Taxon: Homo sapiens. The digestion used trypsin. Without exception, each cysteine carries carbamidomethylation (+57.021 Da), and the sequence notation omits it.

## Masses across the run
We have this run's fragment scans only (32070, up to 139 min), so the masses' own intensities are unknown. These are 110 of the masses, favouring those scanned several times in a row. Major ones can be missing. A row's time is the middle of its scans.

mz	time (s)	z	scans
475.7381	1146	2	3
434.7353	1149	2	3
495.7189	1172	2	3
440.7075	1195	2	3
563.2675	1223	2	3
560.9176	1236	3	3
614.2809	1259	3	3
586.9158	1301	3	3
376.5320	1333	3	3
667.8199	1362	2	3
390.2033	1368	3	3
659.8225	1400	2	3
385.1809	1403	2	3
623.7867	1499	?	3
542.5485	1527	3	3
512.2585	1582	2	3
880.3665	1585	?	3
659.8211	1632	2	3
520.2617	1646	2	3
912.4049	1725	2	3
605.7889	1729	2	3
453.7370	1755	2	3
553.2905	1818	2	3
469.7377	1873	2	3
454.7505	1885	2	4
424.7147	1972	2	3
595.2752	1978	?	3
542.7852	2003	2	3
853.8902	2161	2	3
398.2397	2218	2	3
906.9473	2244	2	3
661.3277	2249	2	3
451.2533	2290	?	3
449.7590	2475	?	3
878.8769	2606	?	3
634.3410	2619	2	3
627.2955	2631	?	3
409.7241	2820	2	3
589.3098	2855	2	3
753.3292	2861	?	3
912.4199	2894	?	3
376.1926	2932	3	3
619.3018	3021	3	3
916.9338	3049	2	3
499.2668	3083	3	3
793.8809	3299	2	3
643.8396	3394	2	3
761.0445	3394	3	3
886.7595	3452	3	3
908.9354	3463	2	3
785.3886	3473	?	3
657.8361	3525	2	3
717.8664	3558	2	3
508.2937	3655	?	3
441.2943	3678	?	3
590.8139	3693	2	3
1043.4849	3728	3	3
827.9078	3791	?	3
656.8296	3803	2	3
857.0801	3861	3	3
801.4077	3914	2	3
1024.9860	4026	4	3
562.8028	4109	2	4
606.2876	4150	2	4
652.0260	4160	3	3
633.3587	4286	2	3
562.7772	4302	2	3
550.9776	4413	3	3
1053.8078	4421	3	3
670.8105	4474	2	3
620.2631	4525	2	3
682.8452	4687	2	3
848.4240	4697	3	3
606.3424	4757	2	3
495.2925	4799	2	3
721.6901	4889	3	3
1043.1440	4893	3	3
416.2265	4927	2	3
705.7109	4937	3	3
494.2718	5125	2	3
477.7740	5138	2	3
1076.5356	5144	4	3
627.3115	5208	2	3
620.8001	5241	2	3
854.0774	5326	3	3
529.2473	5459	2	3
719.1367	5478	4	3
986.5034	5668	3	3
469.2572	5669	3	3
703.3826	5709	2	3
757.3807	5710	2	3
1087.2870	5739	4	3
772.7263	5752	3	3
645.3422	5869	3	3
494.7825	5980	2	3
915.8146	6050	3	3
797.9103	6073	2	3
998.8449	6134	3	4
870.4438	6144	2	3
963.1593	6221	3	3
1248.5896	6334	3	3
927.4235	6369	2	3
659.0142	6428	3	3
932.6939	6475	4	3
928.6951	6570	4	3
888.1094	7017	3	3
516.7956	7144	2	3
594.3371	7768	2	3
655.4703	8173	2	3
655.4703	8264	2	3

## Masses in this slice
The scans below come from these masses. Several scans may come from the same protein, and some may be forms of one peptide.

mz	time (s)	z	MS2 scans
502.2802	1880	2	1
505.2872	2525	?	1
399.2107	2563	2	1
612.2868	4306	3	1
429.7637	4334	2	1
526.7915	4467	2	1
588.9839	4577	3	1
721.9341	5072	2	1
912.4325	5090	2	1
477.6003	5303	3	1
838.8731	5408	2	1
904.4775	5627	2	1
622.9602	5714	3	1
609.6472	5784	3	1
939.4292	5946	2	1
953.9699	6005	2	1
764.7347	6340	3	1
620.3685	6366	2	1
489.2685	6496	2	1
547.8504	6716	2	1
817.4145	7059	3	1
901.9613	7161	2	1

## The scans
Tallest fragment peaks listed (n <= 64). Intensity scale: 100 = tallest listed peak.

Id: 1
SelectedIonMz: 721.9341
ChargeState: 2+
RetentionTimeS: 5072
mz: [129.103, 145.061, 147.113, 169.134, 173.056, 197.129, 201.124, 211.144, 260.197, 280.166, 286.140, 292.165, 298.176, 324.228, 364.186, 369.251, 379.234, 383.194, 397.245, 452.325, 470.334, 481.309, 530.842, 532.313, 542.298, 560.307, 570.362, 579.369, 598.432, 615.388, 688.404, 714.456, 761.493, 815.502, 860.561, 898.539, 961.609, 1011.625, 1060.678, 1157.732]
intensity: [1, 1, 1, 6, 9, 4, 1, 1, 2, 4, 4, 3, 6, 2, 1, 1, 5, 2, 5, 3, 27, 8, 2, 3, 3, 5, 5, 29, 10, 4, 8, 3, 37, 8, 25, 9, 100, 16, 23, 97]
Proposed sequence: [+43.0058]-EIPVTVYKPIIK
Certainty: fairly high
Other possibilities: none
Protein: a variant or close relative of Periostin (POSTN, Q15063)
Assignments:
129.103 → y1-H2O
145.061 → a1
147.113 → y1
169.134 → internal PV-CO
173.056 → b1
197.129 → internal PV
201.124 → internal VT
211.144 → internal IP
260.197 → y2
280.166 → internal PVT-H2O
286.140 → b2
292.165 → internal YK
298.176 → internal PVT
324.228 → internal PII
364.186 → internal TVY
383.194 → b3
397.245 → internal PVTV
452.325 → y4-H2O
470.334 → y4
481.309 → y8(2+)
530.842 → y9(2+)
560.307 → internal PVTVY
570.362 → y10-H2O(2+)
579.369 → y10(2+)
598.432 → y5
688.404 → internal PVTVYK
761.493 → y6
860.561 → y7
961.609 → y8
1060.678 → y9
1157.732 → y10

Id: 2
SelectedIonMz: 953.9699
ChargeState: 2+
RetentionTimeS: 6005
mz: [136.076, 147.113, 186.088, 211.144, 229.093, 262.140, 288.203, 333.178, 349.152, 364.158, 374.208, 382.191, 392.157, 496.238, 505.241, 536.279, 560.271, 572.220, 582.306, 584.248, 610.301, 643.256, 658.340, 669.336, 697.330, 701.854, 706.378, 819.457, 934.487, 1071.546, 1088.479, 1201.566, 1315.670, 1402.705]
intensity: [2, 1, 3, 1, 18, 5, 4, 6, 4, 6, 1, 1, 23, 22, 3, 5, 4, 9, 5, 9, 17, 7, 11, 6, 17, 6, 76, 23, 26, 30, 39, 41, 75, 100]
Proposed sequence: [+43.0058]-GQYISPFHDIPIYADK
Certainty: fairly high
Other possibilities: none
Protein: Inorganic pyrophosphatase (PPA1, Q15181)
Assignments:
136.076 → Imm-Y
147.113 → y1
211.144 → internal IP
229.093 → b2
262.140 → y2
333.178 → y3
364.158 → a3
374.208 → internal PIY
382.191 → internal PFH
392.157 → b3
496.238 → y4
505.241 → b4
536.279 → y9(2+)
560.271 → internal PIYAD
610.301 → internal PFHDI
658.340 → y11(2+)
701.854 → y12(2+)
706.378 → y6
819.457 → y7
934.487 → y8
1071.546 → y9
1088.479 → b9
1201.566 → b10
1315.670 → y11
1402.705 → y12

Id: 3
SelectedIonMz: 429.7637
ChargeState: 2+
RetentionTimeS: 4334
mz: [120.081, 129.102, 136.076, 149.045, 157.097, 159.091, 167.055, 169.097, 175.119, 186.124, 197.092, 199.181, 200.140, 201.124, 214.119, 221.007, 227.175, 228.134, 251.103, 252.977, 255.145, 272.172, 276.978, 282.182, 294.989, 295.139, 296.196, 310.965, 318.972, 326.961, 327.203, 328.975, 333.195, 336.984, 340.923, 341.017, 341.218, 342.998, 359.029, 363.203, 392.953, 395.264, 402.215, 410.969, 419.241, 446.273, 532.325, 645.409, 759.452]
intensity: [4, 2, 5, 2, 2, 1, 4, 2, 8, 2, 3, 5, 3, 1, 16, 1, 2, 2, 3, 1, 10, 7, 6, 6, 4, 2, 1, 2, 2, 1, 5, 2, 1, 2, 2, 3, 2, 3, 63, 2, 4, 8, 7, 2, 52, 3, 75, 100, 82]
Proposed sequence: VNLIFPR
Certainty: high
Other possibilities: none
Protein: Transmembrane glycoprotein NMB (GPNMB, Q14956)
Assignments:
120.081 → Imm-F
175.119 → y1
186.124 → a2
197.092 → b2-NH3
199.181 → internal LI-CO
200.140 → internal NL-CO
214.119 → b2
227.175 → internal LI
228.134 → internal NL
255.145 → y2-NH3
272.172 → y2
327.203 → b3
341.218 → internal NLI
402.215 → y3-NH3
419.241 → y3
532.325 → y4
645.409 → y5
759.452 → y6

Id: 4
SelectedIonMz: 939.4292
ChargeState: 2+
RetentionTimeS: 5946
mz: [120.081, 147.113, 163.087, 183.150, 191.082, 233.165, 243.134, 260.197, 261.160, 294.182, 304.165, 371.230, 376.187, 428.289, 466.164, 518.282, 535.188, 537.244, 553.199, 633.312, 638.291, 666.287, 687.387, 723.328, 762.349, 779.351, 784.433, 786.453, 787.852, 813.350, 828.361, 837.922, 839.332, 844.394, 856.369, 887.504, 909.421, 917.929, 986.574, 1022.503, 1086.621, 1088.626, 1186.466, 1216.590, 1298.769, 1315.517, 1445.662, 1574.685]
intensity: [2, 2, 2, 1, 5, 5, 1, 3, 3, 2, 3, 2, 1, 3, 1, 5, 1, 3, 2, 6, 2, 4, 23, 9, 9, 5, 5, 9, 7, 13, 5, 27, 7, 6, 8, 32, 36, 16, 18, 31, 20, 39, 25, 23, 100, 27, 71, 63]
Proposed sequence: [+43.0058]-FIEGGDGHLFEDEEIK
Certainty: fairly high
Other possibilities: none
Protein: Periostin (POSTN, Q15063)
Assignments:
120.081 → Imm-F
147.113 → y1
163.087 → a1
191.082 → b1
233.165 → internal LF-CO
243.134 → internal IE
260.197 → y2
261.160 → internal LF
304.165 → b2
371.230 → y3-H2O
518.282 → y4
633.312 → y5
723.328 → y13(2+)
762.349 → y6
787.852 → y14(2+)
844.394 → y15(2+)
909.421 → y7
1022.503 → y8
1216.590 → y10
1445.662 → y13
1574.685 → y14

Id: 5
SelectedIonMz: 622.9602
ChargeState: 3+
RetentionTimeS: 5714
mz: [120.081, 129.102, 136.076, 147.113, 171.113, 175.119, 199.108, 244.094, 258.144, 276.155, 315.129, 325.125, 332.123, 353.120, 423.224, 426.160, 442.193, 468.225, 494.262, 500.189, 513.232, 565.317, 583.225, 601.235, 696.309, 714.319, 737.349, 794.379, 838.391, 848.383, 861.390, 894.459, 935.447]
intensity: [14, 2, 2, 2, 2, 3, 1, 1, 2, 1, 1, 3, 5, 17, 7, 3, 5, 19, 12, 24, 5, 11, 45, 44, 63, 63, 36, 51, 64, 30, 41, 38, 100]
Proposed sequence: [+43.0058]-DGHFTLFAPTNEAFEK
Certainty: fairly high
Other possibilities: none
Protein: Periostin (POSTN, Q15063)
Assignments:
120.081 → Imm-F
129.102 → y1-H2O
147.113 → y1
171.113 → internal PT-CO
199.108 → internal PT
244.094 → internal NE
258.144 → y2-H2O
276.155 → y2
315.129 → internal NEA
325.125 → a3
353.120 → b3
423.224 → y3
442.193 → internal PTNE
468.225 → y8(2+)
494.262 → y4
500.189 → b4
513.232 → internal PTNEA
583.225 → b5-H2O
601.235 → b5
696.309 → b6-H2O
714.319 → b6
737.349 → y6
838.391 → y7
861.390 → b7
935.447 → y8

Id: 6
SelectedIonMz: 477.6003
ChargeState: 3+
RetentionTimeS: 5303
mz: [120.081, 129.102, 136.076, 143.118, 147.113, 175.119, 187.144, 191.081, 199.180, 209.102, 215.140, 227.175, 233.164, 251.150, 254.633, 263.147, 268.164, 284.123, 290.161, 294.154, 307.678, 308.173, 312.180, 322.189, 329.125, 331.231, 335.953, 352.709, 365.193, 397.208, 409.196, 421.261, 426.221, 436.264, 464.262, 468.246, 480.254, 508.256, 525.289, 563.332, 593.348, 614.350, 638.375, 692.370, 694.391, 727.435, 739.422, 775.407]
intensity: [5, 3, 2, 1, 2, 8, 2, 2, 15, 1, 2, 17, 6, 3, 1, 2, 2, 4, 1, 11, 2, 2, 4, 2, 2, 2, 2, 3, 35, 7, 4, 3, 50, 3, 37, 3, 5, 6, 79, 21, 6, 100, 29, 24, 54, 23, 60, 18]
Proposed sequence: [+43.0058]-LHAVVETLVNHR
Certainty: fairly high
Other possibilities: none
Protein: Sorting nexin-1 (SNX1, Q13596)
Assignments:
129.102 → a1
175.119 → y1
187.144 → internal TL-CO
209.102 → internal HA
215.140 → internal TL
254.633 → y4-NH3(2+)
263.147 → y4(2+)
294.154 → b2
308.173 → internal HAV
312.180 → y2
365.193 → b3
397.208 → b7(2+)
409.196 → y3-NH3
426.221 → y3
436.264 → a4
464.262 → b4
508.256 → y4-NH3
525.289 → y4
563.332 → b5
638.375 → y5
692.370 → b6
739.422 → y6
775.407 → b7-H2O

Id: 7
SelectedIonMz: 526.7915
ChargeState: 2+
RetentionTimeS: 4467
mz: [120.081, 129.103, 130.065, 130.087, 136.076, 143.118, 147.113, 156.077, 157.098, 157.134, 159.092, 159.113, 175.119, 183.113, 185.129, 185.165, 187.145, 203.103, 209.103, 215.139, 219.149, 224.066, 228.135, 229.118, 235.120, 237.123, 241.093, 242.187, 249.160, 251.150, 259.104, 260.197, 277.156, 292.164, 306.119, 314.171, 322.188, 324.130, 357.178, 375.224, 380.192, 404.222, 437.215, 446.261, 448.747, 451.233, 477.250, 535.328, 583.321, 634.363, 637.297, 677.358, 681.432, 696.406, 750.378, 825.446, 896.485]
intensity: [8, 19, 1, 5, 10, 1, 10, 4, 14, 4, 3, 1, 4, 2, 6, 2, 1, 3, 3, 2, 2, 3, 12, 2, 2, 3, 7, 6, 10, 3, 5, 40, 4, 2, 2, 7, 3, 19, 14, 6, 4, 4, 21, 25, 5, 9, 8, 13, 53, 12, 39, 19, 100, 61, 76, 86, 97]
Proposed sequence: [+43.0058]-LAELHADLK
Certainty: fairly high
Other possibilities: none
Protein: Alpha-2-macroglobulin receptor-associated protein (LRPAP1, P30533)
Assignments:
129.103 → a1
130.087 → y1-NH3
147.113 → y1
157.098 → b1
209.103 → internal HA
228.135 → b2
229.118 → internal DL
242.187 → y2-H2O
251.150 → internal LH
260.197 → y2
292.164 → y5(2+)
314.171 → internal AEL
322.188 → internal LHA
324.130 → internal HAD
357.178 → b3
375.224 → y3
380.192 → internal ELH
404.222 → y7-H2O(2+)
437.215 → internal LHAD
446.261 → y4
448.747 → y8(2+)
451.233 → internal AELH
583.321 → y5
696.406 → y6
825.446 → y7
896.485 → y8

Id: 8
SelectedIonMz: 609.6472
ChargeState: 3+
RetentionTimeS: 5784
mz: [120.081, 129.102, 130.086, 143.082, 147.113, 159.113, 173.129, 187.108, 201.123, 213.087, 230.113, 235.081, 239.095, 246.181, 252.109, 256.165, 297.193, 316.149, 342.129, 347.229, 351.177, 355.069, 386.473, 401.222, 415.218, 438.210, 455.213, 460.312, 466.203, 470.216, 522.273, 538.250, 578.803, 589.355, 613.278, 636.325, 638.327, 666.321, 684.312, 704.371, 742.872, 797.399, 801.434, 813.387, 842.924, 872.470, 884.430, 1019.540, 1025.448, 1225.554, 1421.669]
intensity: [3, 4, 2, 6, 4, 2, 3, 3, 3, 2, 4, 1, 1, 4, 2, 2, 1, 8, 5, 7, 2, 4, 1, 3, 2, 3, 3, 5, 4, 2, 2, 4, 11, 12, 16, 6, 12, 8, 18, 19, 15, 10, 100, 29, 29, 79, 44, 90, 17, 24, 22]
Proposed sequence: [+43.0058]-VSLDVNHFAPDELTVK
Certainty: fairly high
Other possibilities: none
Protein: Heat shock protein beta-1 (HSPB1, P04792)
Assignments:
120.081 → Imm-F
129.102 → y1-H2O
130.086 → y1-NH3
143.082 → b1
147.113 → y1
173.129 → internal SL-CO
201.123 → internal SL
213.087 → internal PD
230.113 → b2
246.181 → y2
252.109 → internal NH
316.149 → internal SLD
342.129 → internal PDE
347.229 → y3
351.177 → internal VNH
401.222 → y7(2+)
415.218 → internal SLDV
455.213 → internal PDEL
460.312 → y4
466.203 → internal DVNH
470.216 → internal NHFA
578.803 → y10(2+)
589.355 → y5
684.312 → b12(2+)
742.872 → y13(2+)
801.434 → y7
842.924 → y15(2+)
872.470 → y8
1019.540 → y9

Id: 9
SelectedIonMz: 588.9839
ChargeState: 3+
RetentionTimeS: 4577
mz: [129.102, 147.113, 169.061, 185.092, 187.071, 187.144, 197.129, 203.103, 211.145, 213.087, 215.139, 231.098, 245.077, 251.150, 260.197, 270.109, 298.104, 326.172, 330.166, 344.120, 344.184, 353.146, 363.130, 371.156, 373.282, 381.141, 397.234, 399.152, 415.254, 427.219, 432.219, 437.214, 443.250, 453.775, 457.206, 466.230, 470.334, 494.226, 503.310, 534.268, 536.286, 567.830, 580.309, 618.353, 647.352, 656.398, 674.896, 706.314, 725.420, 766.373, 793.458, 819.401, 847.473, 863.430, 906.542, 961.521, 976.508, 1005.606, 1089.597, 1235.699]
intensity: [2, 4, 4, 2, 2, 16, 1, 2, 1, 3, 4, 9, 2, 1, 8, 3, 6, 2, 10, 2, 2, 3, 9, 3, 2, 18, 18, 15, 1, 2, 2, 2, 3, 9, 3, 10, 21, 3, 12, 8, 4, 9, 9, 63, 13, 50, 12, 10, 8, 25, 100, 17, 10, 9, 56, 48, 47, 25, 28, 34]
Proposed sequence: EGETITEVIHGEPIIK
Certainty: high
Other possibilities: none
Protein: Periostin (POSTN, Q15063)
Assignments:
129.102 → y1-H2O
147.113 → y1
169.061 → b2-H2O
187.071 → b2
187.144 → y3(2+)
197.129 → internal TI-H2O
203.103 → internal ET-CO
211.145 → internal PI
213.087 → internal ET-H2O
215.139 → internal TI
231.098 → internal ET
251.150 → internal IH
260.197 → y2
298.104 → b3-H2O
326.172 → internal ETI-H2O
330.166 → internal TEV
344.184 → internal ETI
373.282 → y3
397.234 → y7(2+)
399.152 → b4-H2O
437.214 → internal IHGE
443.250 → internal ITEV
453.775 → y8(2+)
470.334 → y4
503.310 → y9(2+)
567.830 → y10(2+)
618.353 → y11(2+)
656.398 → y6
674.896 → y12(2+)
725.420 → y13(2+)
793.458 → y7
906.542 → y8
1005.606 → y9
1235.699 → y11

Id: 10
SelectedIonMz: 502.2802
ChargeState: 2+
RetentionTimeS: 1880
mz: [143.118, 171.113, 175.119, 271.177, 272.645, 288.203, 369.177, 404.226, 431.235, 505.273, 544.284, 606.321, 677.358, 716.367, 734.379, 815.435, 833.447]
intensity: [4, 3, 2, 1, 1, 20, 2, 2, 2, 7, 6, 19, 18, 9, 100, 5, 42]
Proposed sequence: GIVGATTTQR
Certainty: high
Other possibilities: none
Protein: Periostin (POSTN, Q15063)
Assignments:
143.118 → a2
171.113 → b2
175.119 → y1
404.226 → y3
505.273 → y4
606.321 → y5
677.358 → y6
716.367 → y7-H2O
734.379 → y7
815.435 → y8-H2O
833.447 → y8

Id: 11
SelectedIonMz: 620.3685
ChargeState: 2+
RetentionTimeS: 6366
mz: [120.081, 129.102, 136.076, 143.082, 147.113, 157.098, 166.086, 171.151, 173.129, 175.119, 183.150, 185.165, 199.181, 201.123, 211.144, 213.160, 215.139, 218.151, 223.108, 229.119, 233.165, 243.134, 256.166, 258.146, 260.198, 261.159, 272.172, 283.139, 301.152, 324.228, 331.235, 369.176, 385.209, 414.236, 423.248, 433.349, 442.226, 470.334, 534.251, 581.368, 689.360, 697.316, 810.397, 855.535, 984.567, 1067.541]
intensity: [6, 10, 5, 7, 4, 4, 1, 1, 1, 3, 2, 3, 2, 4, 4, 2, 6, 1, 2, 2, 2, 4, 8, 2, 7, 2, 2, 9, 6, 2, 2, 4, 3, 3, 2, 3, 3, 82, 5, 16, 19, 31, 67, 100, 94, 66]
Proposed sequence: [+43.0058]-VIEGSLQPIIK
Certainty: fairly high
Other possibilities: none
Protein: Periostin (POSTN, Q15063)
Assignments:
129.102 → y1-H2O
143.082 → b1
147.113 → y1
173.129 → internal SL-CO
183.150 → internal PI-CO
201.123 → internal SL
211.144 → internal PI
215.139 → internal IE-CO
243.134 → internal IE
256.166 → b2
258.146 → internal GSL
260.198 → y2
324.228 → internal PII
385.209 → b3
414.236 → a4
442.226 → b4
470.334 → y4
581.368 → y5-NH3
855.535 → y8
984.567 → y9

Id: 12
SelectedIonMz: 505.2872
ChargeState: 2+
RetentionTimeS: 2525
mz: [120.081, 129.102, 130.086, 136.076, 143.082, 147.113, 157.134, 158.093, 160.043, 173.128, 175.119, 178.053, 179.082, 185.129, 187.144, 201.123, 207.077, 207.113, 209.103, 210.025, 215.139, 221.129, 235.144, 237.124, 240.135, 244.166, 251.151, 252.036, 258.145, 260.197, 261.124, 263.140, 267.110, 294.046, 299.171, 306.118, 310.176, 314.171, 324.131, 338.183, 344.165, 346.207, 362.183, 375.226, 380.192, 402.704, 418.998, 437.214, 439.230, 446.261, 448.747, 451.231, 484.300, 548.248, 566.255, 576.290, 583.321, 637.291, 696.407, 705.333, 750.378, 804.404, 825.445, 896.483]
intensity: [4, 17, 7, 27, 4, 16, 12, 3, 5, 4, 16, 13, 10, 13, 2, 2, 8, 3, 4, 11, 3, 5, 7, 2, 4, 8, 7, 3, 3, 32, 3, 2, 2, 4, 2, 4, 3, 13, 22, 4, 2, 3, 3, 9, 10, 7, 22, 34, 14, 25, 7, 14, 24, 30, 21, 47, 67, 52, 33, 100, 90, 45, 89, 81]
Against scan 7, this peptide measures about 43.01 Da lighter. Recurring here: scan 7's y2, y3, y4, y5, y6, y7, y8 and y8(2+). Shifted by that mass: that scan's b2 to 185.129, b3 to 314.171.
Proposed sequence: LAELHADLK
Certainty: high
Other possibilities: none
Protein: Alpha-2-macroglobulin receptor-associated protein (LRPAP1, P30533)
Assignments:
129.102 → y1-H2O
130.086 → y1-NH3
147.113 → y1
157.134 → a2
185.129 → b2
209.103 → internal HA
251.151 → internal LH
260.197 → y2
314.171 → b3
324.131 → internal HAD
362.183 → internal ELH-H2O
375.226 → y3
380.192 → internal ELH
437.214 → internal LHAD
446.261 → y4
448.747 → y8(2+)
451.231 → internal AELH
583.321 → y5
696.407 → y6
750.378 → b7
825.445 → y7
896.483 → y8

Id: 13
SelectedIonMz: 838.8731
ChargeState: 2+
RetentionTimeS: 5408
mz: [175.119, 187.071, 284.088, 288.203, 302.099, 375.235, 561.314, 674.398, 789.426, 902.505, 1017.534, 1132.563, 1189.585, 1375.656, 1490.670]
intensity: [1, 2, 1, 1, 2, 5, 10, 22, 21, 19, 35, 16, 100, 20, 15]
Proposed sequence: GEDGEGDDLDLWTVR
Certainty: high
Other possibilities: none
Protein: Stromal cell-derived factor 2-like protein 1 (SDF2L1, Q9HCN8)
Assignments:
175.119 → y1
187.071 → b2
284.088 → b3-H2O
302.099 → b3
375.235 → y3
561.314 → y4
674.398 → y5
789.426 → y6
902.505 → y7
1017.534 → y8
1132.563 → y9
1189.585 → y10
1375.656 → y12
1490.670 → y13

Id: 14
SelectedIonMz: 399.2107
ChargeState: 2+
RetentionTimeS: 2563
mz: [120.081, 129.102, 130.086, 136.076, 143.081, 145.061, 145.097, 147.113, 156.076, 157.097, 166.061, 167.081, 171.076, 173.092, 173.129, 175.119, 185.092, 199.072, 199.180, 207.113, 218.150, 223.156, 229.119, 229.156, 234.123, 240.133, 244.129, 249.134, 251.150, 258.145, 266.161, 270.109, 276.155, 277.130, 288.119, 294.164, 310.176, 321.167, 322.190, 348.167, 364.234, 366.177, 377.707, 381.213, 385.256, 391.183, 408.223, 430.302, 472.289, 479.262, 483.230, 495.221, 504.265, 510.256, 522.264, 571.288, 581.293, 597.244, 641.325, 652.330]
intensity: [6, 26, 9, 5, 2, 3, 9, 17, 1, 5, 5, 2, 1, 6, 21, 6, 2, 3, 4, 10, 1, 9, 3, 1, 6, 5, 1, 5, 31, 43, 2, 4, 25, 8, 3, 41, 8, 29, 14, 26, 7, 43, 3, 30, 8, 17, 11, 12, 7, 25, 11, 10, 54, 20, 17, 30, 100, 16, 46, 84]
Proposed sequence: GVHDLEK
Certainty: medium
Other possibilities: none
Protein: Shugoshin 2 (SGO2, Q562F6), if the peptide is right
Assignments:
129.102 → a2
130.086 → y1-NH3
147.113 → y1
157.097 → b2
258.145 → y2-H2O
266.161 → a3
276.155 → y2
321.167 → y5(2+)
366.177 → internal HDL
495.221 → internal HDLE
504.265 → y4
522.264 → b5
641.325 → y5

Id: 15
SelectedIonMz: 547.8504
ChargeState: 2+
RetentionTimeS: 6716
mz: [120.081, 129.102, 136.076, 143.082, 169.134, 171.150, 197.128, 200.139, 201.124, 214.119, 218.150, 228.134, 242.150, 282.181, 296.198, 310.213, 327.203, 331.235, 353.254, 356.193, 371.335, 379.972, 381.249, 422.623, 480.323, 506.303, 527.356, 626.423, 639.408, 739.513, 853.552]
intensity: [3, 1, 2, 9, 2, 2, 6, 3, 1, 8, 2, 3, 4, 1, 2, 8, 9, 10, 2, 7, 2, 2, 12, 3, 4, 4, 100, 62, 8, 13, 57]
Proposed sequence: [+43.0058]-VVNIVPVIAK
Certainty: fairly high
Other possibilities: none
Protein: Septin-9 (SEPTIN9, Q9UHD8)
Assignments:
129.102 → y1-H2O
143.082 → b1
169.134 → internal VP-CO
197.128 → internal VP
200.139 → y2-H2O
201.124 → y2-NH3
214.119 → internal VN
218.150 → y2
228.134 → internal NI
242.150 → b2
296.198 → internal VPV
310.213 → internal IVP
327.203 → internal VNI
331.235 → y3
356.193 → b3
381.249 → internal PVIA
527.356 → y5
626.423 → y6
739.513 → y7
853.552 → y8

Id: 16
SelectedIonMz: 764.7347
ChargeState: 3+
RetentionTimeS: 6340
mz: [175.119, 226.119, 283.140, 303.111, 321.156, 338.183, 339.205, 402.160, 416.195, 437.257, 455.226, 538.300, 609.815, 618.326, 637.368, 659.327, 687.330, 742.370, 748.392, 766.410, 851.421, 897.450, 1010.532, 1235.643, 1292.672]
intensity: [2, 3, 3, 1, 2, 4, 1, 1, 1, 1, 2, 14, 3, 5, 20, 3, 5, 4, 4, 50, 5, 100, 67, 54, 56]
Proposed sequence: VSVNTAN[+0.9840]VTLGPQLMEVTVYR
Certainty: low
Other possibilities: VSVN[+0.9840]TANVTLGPQLMEVTVYR - very low
Protein: Transmembrane glycoprotein NMB (GPNMB, Q14956)
Assignments, assuming the first:
175.119 → y1
226.119 → internal PQ
283.140 → internal GPQ
321.156 → y2-NH3
338.183 → y2
339.205 → internal PQL
402.160 → internal NTAN[+0.9840]
437.257 → y3
538.300 → y4
609.815 → y10-NH3(2+)
618.326 → y10(2+)
637.368 → y5
687.330 → b7
748.392 → y6-H2O
766.410 → y6
897.450 → y7
1010.532 → y8
1235.643 → y10
1292.672 → y11

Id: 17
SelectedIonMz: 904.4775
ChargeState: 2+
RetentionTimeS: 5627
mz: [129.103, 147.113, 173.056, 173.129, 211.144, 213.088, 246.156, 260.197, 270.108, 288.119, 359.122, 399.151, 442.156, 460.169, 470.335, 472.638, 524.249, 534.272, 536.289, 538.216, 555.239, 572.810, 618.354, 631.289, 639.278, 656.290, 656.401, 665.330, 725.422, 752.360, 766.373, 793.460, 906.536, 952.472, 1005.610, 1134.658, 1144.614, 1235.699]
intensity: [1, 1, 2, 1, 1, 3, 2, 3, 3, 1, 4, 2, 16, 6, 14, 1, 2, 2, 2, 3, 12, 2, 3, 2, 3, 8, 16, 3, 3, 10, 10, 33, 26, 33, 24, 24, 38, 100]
Relative to scan 9, the neutral mass is about 43.01 Da heavier. Recurring here: that scan's y4, y6, y7, y8, y9, y11, y11(2+) and y13(2+).
Proposed sequence: [+43.0058]-EGETITEVIHGEPIIK
Certainty: fairly high
Other possibilities: none
Protein: Periostin (POSTN, Q15063)
Assignments:
129.103 → y1-H2O
147.113 → y1
173.056 → b1
211.144 → internal PI
260.197 → y2
270.108 → internal GET-H2O
288.119 → internal GET
359.122 → b3
442.156 → b4-H2O
460.169 → b4
470.335 → y4
555.239 → b5-H2O
618.354 → y11(2+)
656.290 → b6-H2O
656.401 → y6
725.422 → y13(2+)
793.460 → y7
906.536 → y8
1005.610 → y9
1134.658 → y10
1235.699 → y11

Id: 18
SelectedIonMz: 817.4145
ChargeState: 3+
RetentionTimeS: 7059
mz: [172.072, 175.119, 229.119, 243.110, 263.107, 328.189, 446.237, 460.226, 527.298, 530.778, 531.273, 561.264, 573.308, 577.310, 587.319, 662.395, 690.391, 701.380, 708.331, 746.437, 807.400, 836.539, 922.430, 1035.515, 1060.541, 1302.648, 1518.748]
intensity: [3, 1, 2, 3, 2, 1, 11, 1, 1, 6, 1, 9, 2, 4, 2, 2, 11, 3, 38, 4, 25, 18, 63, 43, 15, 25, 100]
Proposed sequence: [+43.0058]-QAPQTIHLPSGEILDVFDAAER
Certainty: fairly high
Other possibilities: none
Protein: Cytoplasmic aconitate hydratase (ACO1, P21399)
Assignments:
172.072 → b1
175.119 → y1
229.119 → internal LD
243.110 → b2
328.189 → internal LDV
446.237 → y4
561.264 → y5
577.310 → internal PQTIH
690.391 → internal PQTIHL
708.331 → y6
807.400 → y7
922.430 → y8
1035.515 → y9
1302.648 → b12
1518.748 → y14

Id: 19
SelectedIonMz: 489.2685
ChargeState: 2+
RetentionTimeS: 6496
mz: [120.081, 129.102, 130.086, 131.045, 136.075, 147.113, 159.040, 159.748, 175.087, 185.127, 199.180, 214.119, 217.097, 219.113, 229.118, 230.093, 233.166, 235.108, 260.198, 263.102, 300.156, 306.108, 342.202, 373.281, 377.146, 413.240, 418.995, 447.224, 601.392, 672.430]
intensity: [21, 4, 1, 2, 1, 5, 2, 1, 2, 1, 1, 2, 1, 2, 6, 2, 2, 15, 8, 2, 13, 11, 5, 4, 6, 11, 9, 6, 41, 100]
Proposed sequence: [+43.0058]-DFAIDIIK
Certainty: fairly high
Other possibilities: none
Protein: Inorganic pyrophosphatase (PPA1, Q15181)
Assignments:
120.081 → Imm-F
129.102 → y1-H2O
130.086 → y1-NH3
131.045 → a1
147.113 → y1
159.040 → b1
185.127 → internal AI
219.113 → internal FA
229.118 → internal ID
260.198 → y2
300.156 → internal AID
306.108 → b2
342.202 → internal IDI
373.281 → y3
377.146 → b3
413.240 → internal AIDI
447.224 → internal FAID
601.392 → y5
672.430 → y6

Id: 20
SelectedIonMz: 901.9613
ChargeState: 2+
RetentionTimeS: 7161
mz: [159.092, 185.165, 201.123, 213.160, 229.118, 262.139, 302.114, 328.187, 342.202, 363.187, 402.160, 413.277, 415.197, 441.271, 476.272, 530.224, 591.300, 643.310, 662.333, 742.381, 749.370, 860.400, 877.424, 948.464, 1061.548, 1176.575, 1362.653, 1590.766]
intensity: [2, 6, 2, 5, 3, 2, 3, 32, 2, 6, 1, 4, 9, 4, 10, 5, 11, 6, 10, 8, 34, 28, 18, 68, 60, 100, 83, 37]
Proposed sequence: VIDLWDLAQSAN[+0.9840]LTDK
Certainty: high
Other possibilities: none
Protein: Alpha-2-macroglobulin receptor-associated protein (LRPAP1, P30533)
Assignments:
159.092 → Imm-W
185.165 → a2
201.123 → internal ID-CO
213.160 → b2
229.118 → internal ID
262.139 → y2
302.114 → internal WD
328.187 → b3
342.202 → internal IDL
363.187 → y3
402.160 → internal QSAN[+0.9840]
413.277 → a4
415.197 → internal DLW
441.271 → b4
476.272 → y4
530.224 → internal DLWD
591.300 → y5
662.333 → y6
742.381 → b6
749.370 → y7
860.400 → y8-NH3
877.424 → y8
948.464 → y9
1061.548 → y10
1176.575 → y11
1362.653 → y12
1590.766 → y14

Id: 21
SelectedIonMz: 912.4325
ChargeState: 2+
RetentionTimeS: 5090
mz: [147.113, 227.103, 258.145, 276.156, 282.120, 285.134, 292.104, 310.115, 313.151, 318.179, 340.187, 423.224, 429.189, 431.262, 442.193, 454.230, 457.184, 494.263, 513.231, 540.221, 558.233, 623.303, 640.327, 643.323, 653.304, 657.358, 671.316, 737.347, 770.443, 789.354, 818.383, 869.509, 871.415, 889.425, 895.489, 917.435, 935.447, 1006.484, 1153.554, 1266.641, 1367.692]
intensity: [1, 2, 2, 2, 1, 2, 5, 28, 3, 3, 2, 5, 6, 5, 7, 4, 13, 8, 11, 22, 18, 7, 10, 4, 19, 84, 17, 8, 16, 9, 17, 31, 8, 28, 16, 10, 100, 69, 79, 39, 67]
Against scan 5, the neutral mass is about 43.01 Da lighter. Shared peaks include that scan's y1, y2, y3, y4, y6 and y8. Shifted by that mass: that scan's b3 to 310.115, b4 to 457.184, b5 to 558.233, b6 to 671.316, b7 to 818.383.
Proposed sequence: DGHFTLFAPTNEAFEK
Certainty: high
Other possibilities: none
Protein: Periostin (POSTN, Q15063)
Assignments:
147.113 → y1
258.145 → y2-H2O
276.156 → y2
282.120 → a3
285.134 → internal HF
292.104 → b3-H2O
310.115 → b3
313.151 → internal PTN
423.224 → y3
429.189 → a4
442.193 → internal PTNE
457.184 → b4
494.263 → y4
513.231 → internal PTNEA
540.221 → b5-H2O
558.233 → b5
623.303 → y5
643.323 → a6
653.304 → b6-H2O
671.316 → b6
737.347 → y6
818.383 → b7
871.415 → b8-H2O
889.425 → b8
917.435 → y8-H2O
935.447 → y8
1006.484 → y9
1153.554 → y10
1266.641 → y11
1367.692 → y12

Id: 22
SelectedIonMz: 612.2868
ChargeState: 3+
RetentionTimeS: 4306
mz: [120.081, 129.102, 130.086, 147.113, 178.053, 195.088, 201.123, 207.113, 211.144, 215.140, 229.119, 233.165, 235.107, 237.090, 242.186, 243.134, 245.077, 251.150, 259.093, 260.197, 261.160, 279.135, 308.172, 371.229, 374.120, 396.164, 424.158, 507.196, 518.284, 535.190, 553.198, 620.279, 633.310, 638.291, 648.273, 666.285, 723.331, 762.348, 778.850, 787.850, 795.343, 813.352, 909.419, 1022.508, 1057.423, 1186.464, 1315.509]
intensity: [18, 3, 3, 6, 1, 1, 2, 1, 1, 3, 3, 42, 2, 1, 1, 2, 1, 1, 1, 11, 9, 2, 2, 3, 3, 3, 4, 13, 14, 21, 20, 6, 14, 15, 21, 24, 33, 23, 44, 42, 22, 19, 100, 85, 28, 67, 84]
Against scan 4, the neutral mass is about 43.01 Da lighter. Recurring here: that scan's y2, y4, y5, y6, y7, y8, y13(2+) and y14(2+). Moved by the same mass: scan 4's b2 to 261.160.
Proposed sequence: FIEGGDGHLFEDEEIK
Certainty: high
Other possibilities: none
Protein: Periostin (POSTN, Q15063)
Assignments:
120.081 → Imm-F
129.102 → y1-H2O
130.086 → y1-NH3
147.113 → y1
195.088 → internal GH
215.140 → internal IE-CO
233.165 → a2
242.186 → y2-H2O
243.134 → internal IE
245.077 → internal ED
251.150 → internal HL
259.093 → internal EE
260.197 → y2
261.160 → b2
308.172 → internal GHL
371.229 → y3-H2O
374.120 → internal EDE
518.284 → y4
633.310 → y5
723.331 → y13(2+)
762.348 → y6
778.850 → y14-H2O(2+)
787.850 → y14(2+)
795.343 → b8-H2O
813.352 → b8
909.419 → y7
1022.508 → y8

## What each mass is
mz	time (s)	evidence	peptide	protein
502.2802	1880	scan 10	GIVGATTTQR	POSTN
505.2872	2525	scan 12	LAELHADLK	LRPAP1
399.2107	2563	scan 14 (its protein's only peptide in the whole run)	GVHDLEK (uncertain)	SGO2, if the peptide is right (rests on one peptide)
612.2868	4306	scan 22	FIEGGDGHLFEDEEIK	POSTN
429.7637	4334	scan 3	VNLIFPR	GPNMB
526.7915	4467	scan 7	[+43.0058]-LAELHADLK	LRPAP1
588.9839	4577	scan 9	EGETITEVIHGEPIIK	POSTN
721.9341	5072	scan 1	[+43.0058]-EIPVTVYKPIIK	a variant or close relative of POSTN
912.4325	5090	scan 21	DGHFTLFAPTNEAFEK	POSTN
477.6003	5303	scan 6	[+43.0058]-LHAVVETLVNHR	SNX1
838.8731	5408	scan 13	GEDGEGDDLDLWTVR	SDF2L1
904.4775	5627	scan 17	[+43.0058]-EGETITEVIHGEPIIK	POSTN
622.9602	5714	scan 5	[+43.0058]-DGHFTLFAPTNEAFEK	POSTN
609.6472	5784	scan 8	[+43.0058]-VSLDVNHFAPDELTVK	HSPB1
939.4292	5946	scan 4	[+43.0058]-FIEGGDGHLFEDEEIK	POSTN
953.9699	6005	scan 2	[+43.0058]-GQYISPFHDIPIYADK	PPA1
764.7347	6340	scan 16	VSVNTAN[+0.9840]VTLGPQLMEVTVYR (uncertain)	GPNMB
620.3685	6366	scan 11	[+43.0058]-VIEGSLQPIIK	POSTN
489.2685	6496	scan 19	[+43.0058]-DFAIDIIK	PPA1
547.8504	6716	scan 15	[+43.0058]-VVNIVPVIAK	SEPTIN9
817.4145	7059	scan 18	[+43.0058]-QAPQTIHLPSGEILDVFDAAER	ACO1
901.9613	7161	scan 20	VIDLWDLAQSAN[+0.9840]LTDK	LRPAP1

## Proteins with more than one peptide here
- Scans 1, 4, 5, 9, 10, 11, 17, 21 and 22: 6 peptides of Periostin (POSTN, Q15063) or of its close relatives.
- Scans 2 and 19: 2 peptides of Inorganic pyrophosphatase (PPA1, Q15181). These scans cover residues 26-41 and 214-221 of its 289 residues.
- Scans 3 and 16: 2 peptides of Transmembrane glycoprotein NMB (GPNMB, Q14956). These scans cover residues 98-104 and 194-214 of its 572 residues.
- Scans 7, 12 and 20: 2 peptides of Alpha-2-macroglobulin receptor-associated protein (LRPAP1, P30533). These scans cover residues 76-84 and 257-272 of its 357 residues.